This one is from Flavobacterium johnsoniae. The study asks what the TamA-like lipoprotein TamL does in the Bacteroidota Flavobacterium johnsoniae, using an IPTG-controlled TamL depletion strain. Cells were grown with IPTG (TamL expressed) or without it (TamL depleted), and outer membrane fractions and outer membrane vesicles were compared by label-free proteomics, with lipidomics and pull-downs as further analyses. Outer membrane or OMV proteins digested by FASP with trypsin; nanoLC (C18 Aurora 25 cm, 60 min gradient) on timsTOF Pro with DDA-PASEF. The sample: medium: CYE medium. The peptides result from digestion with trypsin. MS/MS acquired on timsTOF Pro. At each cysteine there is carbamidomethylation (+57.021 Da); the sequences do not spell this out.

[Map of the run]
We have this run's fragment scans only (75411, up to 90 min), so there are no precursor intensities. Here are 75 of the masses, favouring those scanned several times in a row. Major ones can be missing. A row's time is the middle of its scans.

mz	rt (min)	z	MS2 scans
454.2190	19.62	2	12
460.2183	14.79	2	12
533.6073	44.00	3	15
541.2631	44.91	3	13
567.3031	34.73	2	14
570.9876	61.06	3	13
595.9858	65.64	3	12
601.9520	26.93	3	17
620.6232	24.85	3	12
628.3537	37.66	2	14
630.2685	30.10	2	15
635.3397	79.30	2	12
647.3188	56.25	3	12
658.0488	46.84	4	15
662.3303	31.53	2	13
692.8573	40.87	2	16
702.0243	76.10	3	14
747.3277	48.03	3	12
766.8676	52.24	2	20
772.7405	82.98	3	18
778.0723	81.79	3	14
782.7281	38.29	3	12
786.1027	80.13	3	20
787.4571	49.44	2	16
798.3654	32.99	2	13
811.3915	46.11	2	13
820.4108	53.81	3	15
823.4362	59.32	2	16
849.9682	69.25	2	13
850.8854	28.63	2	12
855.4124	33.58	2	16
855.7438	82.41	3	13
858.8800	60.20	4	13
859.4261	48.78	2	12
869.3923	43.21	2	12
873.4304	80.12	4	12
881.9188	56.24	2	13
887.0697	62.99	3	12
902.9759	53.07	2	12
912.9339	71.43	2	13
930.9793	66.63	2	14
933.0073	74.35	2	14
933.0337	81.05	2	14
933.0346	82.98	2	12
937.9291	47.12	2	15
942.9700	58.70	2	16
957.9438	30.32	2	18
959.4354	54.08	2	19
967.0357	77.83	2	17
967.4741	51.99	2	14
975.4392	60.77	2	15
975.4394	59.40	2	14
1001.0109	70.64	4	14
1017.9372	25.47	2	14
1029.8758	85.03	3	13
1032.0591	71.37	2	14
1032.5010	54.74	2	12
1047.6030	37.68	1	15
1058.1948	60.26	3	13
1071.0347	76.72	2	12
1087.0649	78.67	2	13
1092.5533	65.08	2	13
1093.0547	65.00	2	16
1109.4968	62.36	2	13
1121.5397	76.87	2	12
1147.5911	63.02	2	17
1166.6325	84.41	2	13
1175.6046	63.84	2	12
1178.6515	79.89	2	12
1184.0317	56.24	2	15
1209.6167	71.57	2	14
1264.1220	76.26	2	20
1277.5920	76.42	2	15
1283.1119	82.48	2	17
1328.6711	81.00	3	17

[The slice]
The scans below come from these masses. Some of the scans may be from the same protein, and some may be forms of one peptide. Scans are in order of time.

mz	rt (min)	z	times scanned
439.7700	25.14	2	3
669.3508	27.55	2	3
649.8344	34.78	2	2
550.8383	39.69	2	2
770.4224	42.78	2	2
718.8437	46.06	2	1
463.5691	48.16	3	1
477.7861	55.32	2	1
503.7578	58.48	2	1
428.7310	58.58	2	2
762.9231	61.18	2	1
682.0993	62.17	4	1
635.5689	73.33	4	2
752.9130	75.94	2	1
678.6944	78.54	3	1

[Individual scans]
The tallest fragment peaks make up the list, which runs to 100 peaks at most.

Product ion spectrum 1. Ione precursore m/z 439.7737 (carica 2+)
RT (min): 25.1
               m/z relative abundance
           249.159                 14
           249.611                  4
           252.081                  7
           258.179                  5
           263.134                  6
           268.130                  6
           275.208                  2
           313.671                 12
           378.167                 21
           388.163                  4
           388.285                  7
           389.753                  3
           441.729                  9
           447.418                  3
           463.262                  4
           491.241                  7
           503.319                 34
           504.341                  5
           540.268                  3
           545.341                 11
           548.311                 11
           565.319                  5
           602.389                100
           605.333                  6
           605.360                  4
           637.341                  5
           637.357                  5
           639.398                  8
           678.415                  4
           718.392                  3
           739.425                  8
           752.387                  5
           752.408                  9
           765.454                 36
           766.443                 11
Candidate sequences:
1. LYVDIKK (prob. 98%)
From: Uncharacterized conserved protein, DUF58 family, contains vWF domain (SAMN05444388_10635, A0A1M7C4R7)
Peak labels:
a2 249.159
y2-17 258.179
y2 275.208
int(YVD) 378.167
y3 388.285
b4 491.241
y4 503.319
y5 602.389
y6 765.454

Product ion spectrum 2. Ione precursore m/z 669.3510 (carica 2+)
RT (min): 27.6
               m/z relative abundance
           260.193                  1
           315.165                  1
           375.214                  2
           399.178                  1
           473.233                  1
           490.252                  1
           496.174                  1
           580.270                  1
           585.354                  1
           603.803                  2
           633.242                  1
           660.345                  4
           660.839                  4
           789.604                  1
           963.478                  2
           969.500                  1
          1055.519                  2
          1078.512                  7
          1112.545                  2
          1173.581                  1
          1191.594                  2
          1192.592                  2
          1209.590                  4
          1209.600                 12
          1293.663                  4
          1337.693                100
Candidate sequences: no confident match

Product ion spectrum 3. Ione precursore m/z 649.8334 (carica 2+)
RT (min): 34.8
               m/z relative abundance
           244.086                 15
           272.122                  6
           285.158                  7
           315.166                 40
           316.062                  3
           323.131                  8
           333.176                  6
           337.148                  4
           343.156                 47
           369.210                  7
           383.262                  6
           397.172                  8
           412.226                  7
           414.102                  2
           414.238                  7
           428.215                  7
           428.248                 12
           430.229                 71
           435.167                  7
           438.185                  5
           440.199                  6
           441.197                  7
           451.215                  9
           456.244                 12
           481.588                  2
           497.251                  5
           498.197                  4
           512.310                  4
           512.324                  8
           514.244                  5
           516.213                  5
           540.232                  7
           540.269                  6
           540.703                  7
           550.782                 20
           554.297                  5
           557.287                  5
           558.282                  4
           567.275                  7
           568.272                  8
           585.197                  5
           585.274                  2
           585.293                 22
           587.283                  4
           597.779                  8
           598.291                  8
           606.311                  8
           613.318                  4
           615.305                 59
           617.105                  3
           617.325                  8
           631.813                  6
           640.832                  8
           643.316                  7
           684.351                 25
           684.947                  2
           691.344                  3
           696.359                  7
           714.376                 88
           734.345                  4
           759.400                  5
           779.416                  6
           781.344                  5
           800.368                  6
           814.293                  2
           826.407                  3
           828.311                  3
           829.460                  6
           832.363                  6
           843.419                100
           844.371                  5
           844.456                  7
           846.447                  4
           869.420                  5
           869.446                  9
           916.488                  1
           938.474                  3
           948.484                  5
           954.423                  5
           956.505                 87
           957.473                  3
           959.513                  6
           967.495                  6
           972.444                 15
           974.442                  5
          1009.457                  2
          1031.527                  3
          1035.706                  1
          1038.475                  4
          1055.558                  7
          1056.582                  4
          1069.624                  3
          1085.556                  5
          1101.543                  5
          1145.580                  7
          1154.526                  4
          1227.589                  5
Candidate sequences:
1. AGDVLEVGQPEGK (prob. 99%)
From: Ferredoxin (Fjoh_1048, A5FL38)
Peak labels:
int(GDV) 272.122
y3-18 315.166
y3 333.176
b4 343.156
y4-18 412.226
a5 428.248
y4 430.229
b5 456.244
y5-18 540.269
a6 557.287
y5 558.282
b6-18 567.275
b6 585.293
y6-17 598.291
y6 615.305
precursor-18^2 640.832
b7 684.351
y7-18 696.359
y7 714.376
y8-17 826.407
y8 843.419
b9 869.446
b10-18 948.484
y9 956.505
y10 1055.558

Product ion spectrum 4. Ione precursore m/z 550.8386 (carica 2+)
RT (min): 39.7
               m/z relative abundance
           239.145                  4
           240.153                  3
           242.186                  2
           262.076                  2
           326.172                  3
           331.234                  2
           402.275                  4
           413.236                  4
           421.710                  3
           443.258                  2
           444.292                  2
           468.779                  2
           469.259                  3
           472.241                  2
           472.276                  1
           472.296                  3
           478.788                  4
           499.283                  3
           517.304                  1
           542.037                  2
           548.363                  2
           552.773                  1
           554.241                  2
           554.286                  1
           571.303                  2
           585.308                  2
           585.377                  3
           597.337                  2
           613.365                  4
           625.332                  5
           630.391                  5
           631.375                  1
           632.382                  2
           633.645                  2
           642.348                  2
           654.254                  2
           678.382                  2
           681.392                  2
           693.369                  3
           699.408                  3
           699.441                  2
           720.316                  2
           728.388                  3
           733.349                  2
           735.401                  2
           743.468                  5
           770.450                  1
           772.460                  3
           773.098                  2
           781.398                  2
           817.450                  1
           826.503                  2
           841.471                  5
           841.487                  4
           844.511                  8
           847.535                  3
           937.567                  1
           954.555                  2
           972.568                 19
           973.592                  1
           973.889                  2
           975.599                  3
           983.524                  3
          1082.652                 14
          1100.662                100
Candidate sequences:
1. KQTILDAALK (prob. 99%)
From: Ferredoxin (Fjoh_1048, A5FL38)
Peak labels:
y2-18 242.186
y3 331.234
y4 402.275
b9-18^2 468.779
y5-18 499.283
y5 517.304
y6-17 613.365
y6 630.391
b6-18 681.392
b6 699.408
y7 743.468
b7 770.450
y8-18 826.503
b8 841.471
y8 844.511
b9 954.555
y9 972.568

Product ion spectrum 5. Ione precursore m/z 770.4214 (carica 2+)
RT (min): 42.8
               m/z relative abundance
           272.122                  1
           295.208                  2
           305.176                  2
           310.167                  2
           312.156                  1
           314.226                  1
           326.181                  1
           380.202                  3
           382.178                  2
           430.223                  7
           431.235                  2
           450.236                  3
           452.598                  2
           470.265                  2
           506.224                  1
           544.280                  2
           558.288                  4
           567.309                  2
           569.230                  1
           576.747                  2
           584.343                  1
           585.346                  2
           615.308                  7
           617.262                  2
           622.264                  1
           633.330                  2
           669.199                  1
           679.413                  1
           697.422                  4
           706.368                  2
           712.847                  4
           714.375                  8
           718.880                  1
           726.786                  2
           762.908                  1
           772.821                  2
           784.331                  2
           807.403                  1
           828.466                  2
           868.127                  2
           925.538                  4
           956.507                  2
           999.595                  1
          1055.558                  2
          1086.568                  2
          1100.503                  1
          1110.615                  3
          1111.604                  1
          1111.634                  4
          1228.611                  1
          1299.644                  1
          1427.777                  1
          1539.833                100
Compared with scan 3, the neutral mass is about 241.18 Da heavier. Recurring here: scan 3's y4, y5, y6, y7, y9 and y10. Shifted by that mass: scan 3's b4 to 584.343 (b6 here), b5 to 697.422 (b7 here), b7 to 925.538 (b9 here), b9 to 1110.615 (b11 here).
Candidate sequences:
1. LKAGDVLEVGQPEGK (prob. 99%)
From: Ferredoxin (Fjoh_1048, A5FL38)
Peak labels:
int(GDV) 272.122
b3-18 295.208
y4 430.223
y5 558.288
b6-17 567.309
b6 584.343
y6 615.308
b7-18 679.413
b7 697.422
y7 714.375
b9 925.538
y9 956.507
y10 1055.558
b11 1110.615
precursor 1539.833

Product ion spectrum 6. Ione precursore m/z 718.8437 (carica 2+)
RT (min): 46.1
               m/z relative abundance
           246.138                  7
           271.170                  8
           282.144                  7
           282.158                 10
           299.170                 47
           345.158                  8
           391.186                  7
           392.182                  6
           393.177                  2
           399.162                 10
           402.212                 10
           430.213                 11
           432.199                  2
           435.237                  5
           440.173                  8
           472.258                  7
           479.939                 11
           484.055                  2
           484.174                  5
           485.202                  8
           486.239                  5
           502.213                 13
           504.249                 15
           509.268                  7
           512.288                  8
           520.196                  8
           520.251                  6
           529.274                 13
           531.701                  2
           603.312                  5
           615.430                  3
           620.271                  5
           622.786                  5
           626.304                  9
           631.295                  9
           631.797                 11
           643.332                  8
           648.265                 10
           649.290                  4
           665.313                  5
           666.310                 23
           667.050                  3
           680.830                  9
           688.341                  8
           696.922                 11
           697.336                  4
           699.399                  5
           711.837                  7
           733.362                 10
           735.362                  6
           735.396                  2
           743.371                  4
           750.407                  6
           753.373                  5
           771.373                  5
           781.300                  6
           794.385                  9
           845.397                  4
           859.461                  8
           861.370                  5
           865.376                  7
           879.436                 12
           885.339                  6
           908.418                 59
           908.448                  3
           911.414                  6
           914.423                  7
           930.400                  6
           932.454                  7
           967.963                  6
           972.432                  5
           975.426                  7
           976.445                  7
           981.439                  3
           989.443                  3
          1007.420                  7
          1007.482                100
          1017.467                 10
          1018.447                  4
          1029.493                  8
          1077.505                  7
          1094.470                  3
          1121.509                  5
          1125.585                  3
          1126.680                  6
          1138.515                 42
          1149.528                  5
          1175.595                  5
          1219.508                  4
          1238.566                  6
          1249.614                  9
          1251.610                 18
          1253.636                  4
Candidate sequences:
1. NALMVNQFQDEK (prob. 99%)
From: Uncharacterized conserved protein, DUF58 family, contains vWF domain (SAMN05444388_10635, A0A1M7C4R7)
Peak labels:
b3-17 282.144
b3 299.170
int(MVN) 345.158
y3 391.186
b4 430.213
y4-17 502.213
y8^2 504.249
b5 529.274
y10^2 626.304
b6 643.332
y5-17 649.290
y5 666.310
b7-18 753.373
b7 771.373
y7 908.418
y8 1007.482
b9-17 1029.493
y9-17 1121.509
y9 1138.515
y10 1251.610

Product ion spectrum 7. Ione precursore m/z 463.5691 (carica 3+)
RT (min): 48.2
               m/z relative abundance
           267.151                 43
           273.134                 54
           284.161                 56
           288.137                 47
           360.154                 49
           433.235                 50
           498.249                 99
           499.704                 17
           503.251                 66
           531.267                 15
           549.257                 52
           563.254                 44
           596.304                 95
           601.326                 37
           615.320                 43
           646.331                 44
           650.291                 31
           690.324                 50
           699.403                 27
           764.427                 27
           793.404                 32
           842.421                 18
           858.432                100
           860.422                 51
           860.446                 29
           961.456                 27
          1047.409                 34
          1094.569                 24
Candidate sequences:
1. FFVHYVYSQAK (prob. 99%)
From: Ferredoxin (Fjoh_1048, A5FL38)
Peak labels:
a2 267.151
y4 433.235
y8^2 498.249
b4 531.267
y5 596.304
b6 793.404
y7 858.432
y9 1094.569

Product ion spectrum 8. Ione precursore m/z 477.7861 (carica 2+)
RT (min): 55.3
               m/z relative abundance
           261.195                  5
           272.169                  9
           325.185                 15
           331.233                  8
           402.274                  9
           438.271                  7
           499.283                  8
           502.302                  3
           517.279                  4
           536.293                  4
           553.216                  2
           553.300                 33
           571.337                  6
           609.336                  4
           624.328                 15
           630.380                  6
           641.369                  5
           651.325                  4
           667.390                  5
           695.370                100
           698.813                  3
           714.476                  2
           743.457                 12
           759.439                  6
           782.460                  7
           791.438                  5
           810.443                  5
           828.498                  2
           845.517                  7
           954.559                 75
Relative to scan 4, the neutral mass is about 146.11 Da lighter. Recurring here: that scan's y3, y4, y6 and y7. Moved by the same mass: scan 4's b6 to 553.300 (b5 here), b8 to 695.370 (b7 here).
Candidate sequences:
1. QT[Dehydrated]ILDAALK (prob. 85%)
From: Ferredoxin (Fjoh_1048, A5FL38)
Peak labels:
b3 325.185
y3 331.233
y4 402.274
b4 438.271
y5-18 499.283
b5 553.300
b6 624.328
y6 630.380
b7 695.370
y7 743.457
b8-17 791.438
precursor 954.559

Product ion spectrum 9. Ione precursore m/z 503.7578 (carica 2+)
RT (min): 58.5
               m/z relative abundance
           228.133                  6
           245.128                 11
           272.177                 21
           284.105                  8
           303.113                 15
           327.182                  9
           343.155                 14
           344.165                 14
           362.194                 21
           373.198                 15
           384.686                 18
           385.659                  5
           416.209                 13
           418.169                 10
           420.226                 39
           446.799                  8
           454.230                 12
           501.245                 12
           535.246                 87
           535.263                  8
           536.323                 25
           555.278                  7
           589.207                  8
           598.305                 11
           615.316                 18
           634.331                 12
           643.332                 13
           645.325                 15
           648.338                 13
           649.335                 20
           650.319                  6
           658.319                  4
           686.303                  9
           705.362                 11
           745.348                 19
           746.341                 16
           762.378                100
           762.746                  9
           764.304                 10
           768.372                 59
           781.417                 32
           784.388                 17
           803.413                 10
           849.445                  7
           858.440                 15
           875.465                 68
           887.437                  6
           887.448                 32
Candidate sequences:
1. MLNIDWSK (prob. 99%)
From: Type IX secretion system membrane protein, PorP/SprF family (SAMN05444388_10499, A0A1M5M9Y4)
Peak labels:
b2 245.128
y3 420.226
y4 535.246
y5 648.338
y6-17 745.348
y6 762.378
y7-17 858.440
y7 875.465

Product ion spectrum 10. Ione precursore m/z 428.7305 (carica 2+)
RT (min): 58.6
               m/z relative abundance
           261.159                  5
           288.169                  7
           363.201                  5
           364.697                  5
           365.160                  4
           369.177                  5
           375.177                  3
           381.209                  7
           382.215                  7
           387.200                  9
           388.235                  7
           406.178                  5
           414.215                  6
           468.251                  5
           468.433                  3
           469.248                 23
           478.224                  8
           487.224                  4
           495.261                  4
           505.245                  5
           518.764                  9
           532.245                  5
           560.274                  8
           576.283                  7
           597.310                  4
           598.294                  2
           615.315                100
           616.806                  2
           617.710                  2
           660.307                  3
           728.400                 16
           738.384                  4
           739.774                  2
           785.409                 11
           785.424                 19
Candidate sequences:
1. AGLFSFSK (prob. 99%)
From: Uncharacterized conserved protein, DUF58 family, contains vWF domain (SAMN05444388_10635, A0A1M7C4R7)
Peak labels:
int(LF) 261.159
y3-18 363.201
y6^2 364.697
y3 381.209
y4 468.251
int(LFSF) 495.261
y5-18 597.310
y5-17 598.294
y5 615.315
y6 728.400
y7 785.424

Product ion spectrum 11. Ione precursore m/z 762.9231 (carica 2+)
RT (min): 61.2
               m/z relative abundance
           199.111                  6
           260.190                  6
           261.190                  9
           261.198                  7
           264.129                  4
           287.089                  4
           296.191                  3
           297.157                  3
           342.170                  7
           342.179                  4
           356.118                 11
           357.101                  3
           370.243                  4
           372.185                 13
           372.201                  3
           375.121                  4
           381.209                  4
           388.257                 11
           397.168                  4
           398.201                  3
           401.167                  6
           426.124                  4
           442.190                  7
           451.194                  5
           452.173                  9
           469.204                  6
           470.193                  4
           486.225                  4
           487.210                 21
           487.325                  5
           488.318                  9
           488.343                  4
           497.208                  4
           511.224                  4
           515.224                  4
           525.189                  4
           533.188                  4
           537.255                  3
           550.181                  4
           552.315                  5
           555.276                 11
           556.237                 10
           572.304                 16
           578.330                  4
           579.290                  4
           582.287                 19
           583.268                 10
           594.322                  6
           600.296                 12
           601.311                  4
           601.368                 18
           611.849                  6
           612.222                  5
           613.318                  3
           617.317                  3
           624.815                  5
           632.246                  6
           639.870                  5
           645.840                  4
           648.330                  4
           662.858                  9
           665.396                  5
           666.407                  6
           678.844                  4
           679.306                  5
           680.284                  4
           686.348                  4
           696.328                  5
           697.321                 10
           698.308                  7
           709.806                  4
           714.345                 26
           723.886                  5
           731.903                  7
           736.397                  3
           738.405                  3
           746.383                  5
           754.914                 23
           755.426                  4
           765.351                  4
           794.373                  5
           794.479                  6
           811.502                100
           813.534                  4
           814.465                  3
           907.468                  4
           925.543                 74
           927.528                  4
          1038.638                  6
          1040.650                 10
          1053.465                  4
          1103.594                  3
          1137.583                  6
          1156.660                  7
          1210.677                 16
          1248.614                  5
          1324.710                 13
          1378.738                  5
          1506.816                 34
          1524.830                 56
Candidate sequences:
1. LSNGDLNPINVQIK (prob. 99%)
From: Uncharacterized conserved protein, DUF58 family, contains vWF domain (SAMN05444388_10635, A0A1M7C4R7)
Peak labels:
b3-18 297.157
int(NVQ) 342.179
y3-18 370.243
b4 372.185
y3 388.257
b5-18 469.204
b5-17 470.193
b5 487.210
y4 487.325
int(PINVQ) 552.315
a6 572.304
b6-18 582.287
b6-17 583.268
b6 600.296
y5 601.368
y12^2 662.858
int(PINVQI) 665.396
a7 686.348
b7-18 696.328
b7-17 697.321
b7 714.345
b8-17 794.373
y7-17 794.479
y7 811.502
b9-17 907.468
y8 925.543
y9 1038.638
b11 1137.583
y11 1210.677
b12-17 1248.614
y12 1324.710
b13 1378.738
precursor 1524.830

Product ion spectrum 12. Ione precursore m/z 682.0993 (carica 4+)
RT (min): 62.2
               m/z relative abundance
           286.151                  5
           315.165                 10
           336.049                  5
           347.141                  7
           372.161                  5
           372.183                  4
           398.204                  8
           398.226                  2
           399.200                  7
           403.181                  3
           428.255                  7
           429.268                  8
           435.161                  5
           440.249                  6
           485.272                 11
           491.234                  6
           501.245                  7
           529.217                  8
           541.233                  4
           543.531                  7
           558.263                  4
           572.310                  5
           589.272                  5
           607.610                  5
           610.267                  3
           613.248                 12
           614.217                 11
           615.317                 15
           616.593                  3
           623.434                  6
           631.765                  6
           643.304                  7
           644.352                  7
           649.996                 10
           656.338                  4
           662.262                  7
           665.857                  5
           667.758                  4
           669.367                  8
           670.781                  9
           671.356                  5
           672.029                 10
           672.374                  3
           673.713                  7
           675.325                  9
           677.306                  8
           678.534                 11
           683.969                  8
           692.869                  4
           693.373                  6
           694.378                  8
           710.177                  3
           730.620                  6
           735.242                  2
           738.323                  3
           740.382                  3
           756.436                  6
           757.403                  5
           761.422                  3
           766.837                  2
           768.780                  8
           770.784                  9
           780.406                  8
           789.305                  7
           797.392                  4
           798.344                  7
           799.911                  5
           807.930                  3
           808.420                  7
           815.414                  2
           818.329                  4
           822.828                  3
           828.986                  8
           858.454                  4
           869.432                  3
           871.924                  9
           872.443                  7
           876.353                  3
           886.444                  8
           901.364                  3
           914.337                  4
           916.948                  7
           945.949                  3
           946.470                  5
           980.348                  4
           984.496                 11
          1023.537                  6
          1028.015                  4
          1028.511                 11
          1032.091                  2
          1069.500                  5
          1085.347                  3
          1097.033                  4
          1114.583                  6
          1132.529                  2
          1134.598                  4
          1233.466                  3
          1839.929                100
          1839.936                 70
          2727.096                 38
Candidate sequences:
1. SQWVGISGAPETQSFSIHGPLRNEK (prob. 90%)
From: Type IX secretion system membrane protein, PorP/SprF family (SAMN05444388_10499, A0A1M5M9Y4)
Peak labels:
y3-18 372.183
y7-18^2 398.226
b4 501.245
b5-17 541.233
b5 558.263
b6 671.356
y12^2 692.869
y12^2 M+1 693.373
b7-18 740.382
y6 756.436
b8-18 797.392
b8 815.414
b9 886.444
y18^2 984.496
y19^2 1028.015
y16 1839.936

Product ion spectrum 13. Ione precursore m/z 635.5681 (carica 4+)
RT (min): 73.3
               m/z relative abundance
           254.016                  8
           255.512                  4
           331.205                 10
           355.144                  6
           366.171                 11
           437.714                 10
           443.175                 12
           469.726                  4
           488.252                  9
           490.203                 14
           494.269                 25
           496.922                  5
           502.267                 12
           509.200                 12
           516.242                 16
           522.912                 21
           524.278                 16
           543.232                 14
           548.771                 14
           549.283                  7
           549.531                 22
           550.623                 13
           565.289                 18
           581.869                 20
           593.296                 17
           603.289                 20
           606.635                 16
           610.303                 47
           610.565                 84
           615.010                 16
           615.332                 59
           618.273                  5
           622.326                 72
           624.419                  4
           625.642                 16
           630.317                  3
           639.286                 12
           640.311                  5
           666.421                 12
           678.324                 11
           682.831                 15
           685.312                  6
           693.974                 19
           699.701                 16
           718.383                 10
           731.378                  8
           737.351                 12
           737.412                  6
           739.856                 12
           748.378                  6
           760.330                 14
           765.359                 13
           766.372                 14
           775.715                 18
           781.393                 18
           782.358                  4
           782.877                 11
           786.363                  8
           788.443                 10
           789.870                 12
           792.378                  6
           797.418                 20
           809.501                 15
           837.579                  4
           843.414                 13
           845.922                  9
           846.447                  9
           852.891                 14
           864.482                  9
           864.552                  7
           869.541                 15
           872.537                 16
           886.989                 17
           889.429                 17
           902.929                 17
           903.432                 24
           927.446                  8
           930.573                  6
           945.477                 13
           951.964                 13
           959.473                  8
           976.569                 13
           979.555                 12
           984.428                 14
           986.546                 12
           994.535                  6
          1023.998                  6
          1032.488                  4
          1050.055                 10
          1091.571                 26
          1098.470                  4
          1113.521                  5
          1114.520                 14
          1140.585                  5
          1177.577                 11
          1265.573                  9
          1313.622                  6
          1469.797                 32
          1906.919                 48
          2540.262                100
Candidate sequences:
1. TPEDTIFHQELHDLQLQYVGR (prob. 90%)
From: Ferredoxin (Fjoh_1048, A5FL38)
Peak labels:
y3 331.205
b4 443.175
y4 494.269
y20^4 610.303
y5 622.326
y17^3 699.701
y6-17 718.383
b13^2 782.358
b7-18 786.363
y7-17 846.447
b15^2 902.929
b15^2 M+1 903.432
b16^2 959.473
y8 976.569
y9 1091.571

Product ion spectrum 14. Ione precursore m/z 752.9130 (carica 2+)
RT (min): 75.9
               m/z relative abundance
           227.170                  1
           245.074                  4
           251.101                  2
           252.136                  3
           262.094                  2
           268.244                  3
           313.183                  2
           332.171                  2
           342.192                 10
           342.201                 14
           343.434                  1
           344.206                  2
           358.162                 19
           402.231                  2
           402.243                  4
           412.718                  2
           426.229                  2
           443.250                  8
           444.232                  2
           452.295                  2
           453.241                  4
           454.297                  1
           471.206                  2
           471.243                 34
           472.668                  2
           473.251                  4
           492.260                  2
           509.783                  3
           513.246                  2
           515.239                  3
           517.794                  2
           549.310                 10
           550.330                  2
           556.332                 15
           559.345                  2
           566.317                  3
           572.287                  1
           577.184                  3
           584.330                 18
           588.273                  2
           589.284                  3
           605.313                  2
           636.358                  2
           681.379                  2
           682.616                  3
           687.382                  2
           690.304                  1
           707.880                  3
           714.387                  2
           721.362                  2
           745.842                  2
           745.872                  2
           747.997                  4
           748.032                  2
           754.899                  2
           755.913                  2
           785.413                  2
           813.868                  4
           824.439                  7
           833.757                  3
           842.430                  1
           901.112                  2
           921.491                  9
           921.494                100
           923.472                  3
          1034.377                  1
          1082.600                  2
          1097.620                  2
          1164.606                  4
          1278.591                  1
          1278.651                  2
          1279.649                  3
Candidate sequences:
1. IIDEIPFQFQVR (prob. 99%)
From: Uncharacterized conserved protein, DUF58 family, contains vWF domain (SAMN05444388_10635, A0A1M7C4R7)
Peak labels:
int(DE) 245.074
b3 342.201
int(IDE) 358.162
y3 402.243
y6^2 412.718
a4 443.250
b4-18 453.241
b4 471.243
y8^2 517.794
y4 549.310
a5 556.332
b5-18 566.317
b5 584.330
b6 681.379
y6 824.439
y7 921.494
y10 1278.651
y10 M+1 1279.649

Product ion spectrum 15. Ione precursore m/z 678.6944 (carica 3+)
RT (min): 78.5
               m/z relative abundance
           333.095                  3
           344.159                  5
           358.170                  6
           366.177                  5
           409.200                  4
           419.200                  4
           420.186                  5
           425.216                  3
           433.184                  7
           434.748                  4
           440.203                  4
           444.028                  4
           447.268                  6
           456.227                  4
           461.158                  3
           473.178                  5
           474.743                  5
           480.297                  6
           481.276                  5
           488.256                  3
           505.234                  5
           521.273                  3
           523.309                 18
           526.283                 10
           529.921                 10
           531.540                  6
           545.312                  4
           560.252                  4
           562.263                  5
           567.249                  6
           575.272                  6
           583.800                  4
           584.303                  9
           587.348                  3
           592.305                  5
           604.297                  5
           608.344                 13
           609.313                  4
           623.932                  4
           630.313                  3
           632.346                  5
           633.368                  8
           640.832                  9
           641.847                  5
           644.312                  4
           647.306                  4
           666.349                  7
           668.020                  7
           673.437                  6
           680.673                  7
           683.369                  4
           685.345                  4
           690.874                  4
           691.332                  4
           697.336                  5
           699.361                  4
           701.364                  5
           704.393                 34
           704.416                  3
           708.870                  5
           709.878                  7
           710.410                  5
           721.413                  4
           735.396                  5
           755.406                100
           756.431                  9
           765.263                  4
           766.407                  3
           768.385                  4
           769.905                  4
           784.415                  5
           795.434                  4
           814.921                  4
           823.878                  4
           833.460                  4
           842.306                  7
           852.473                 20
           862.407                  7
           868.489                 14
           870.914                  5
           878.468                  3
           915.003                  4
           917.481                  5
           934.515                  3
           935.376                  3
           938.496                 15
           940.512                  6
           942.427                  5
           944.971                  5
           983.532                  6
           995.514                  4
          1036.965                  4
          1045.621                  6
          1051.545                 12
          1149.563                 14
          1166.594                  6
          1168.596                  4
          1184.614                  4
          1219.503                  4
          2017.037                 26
Candidate sequences:
1. KYDLLAFSNNLFQYGIK (prob. 90%)
From: Uncharacterized conserved protein, DUF58 family, contains vWF domain (SAMN05444388_10635, A0A1M7C4R7)
Peak labels:
int(AFSN) 420.186
y7^2 434.748
b10-17^2 575.272
b10^2 583.800
y10^2 592.305
y5 608.344
b5 633.368
y12^2 701.364
b6 704.393
y6 755.406
b7-18 833.460
y7 868.489
b8 938.496
y16-17^2 944.971
b10-17 1149.563
b10 1166.594

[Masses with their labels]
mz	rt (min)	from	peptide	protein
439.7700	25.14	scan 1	LYVDIKK	Uncharacterized conserved protein, DUF58 family, contains vWF domain (A0A1M7C4R7)
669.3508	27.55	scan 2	unassigned	-
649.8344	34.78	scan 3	AGDVLEVGQPEGK	Ferredoxin (A5FL38)
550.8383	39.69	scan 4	KQTILDAALK	Ferredoxin (A5FL38)
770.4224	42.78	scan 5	LKAGDVLEVGQPEGK	Ferredoxin (A5FL38)
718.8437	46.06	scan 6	NALMVNQFQDEK	Uncharacterized conserved protein, DUF58 family, contains vWF domain (A0A1M7C4R7)
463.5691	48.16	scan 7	FFVHYVYSQAK	Ferredoxin (A5FL38)
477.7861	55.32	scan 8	QT[Dehydrated]ILDAALK	Ferredoxin (A5FL38)
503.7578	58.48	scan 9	MLNIDWSK	Type IX secretion system membrane protein, PorP/SprF family (A0A1M5M9Y4)
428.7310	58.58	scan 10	AGLFSFSK	Uncharacterized conserved protein, DUF58 family, contains vWF domain (A0A1M7C4R7)
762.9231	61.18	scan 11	LSNGDLNPINVQIK	Uncharacterized conserved protein, DUF58 family, contains vWF domain (A0A1M7C4R7)
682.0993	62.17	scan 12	SQWVGISGAPETQSFSIHGPLRNEK	Type IX secretion system membrane protein, PorP/SprF family (A0A1M5M9Y4)
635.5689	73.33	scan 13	TPEDTIFHQELHDLQLQYVGR	Ferredoxin (A5FL38)
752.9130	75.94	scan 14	IIDEIPFQFQVR	Uncharacterized conserved protein, DUF58 family, contains vWF domain (A0A1M7C4R7)
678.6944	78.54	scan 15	KYDLLAFSNNLFQYGIK	Uncharacterized conserved protein, DUF58 family, contains vWF domain (A0A1M7C4R7)

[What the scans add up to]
- Scans 1, 6, 10, 11, 14 and 15: 6 peptides of Uncharacterized conserved protein, DUF58 family, contains vWF domain (SAMN05444388_10635, A0A1M7C4R7). These scans cover residues 72-85, 96-107, 174-190, 225-236, 281-288 and 325-331 of its 443 residues.
- Scans 3, 4, 5, 7, 8 and 13: 6 peptides of Ferredoxin (Fjoh_1048, A5FL38). These scans cover residues 88-102, 151-182 and 278-287 of its 350 residues.
- Scans 9 and 12: 2 peptides of Type IX secretion system membrane protein, PorP/SprF family (SAMN05444388_10499, A0A1M5M9Y4). These scans cover residues 60-84 and 130-137 of its 310 residues.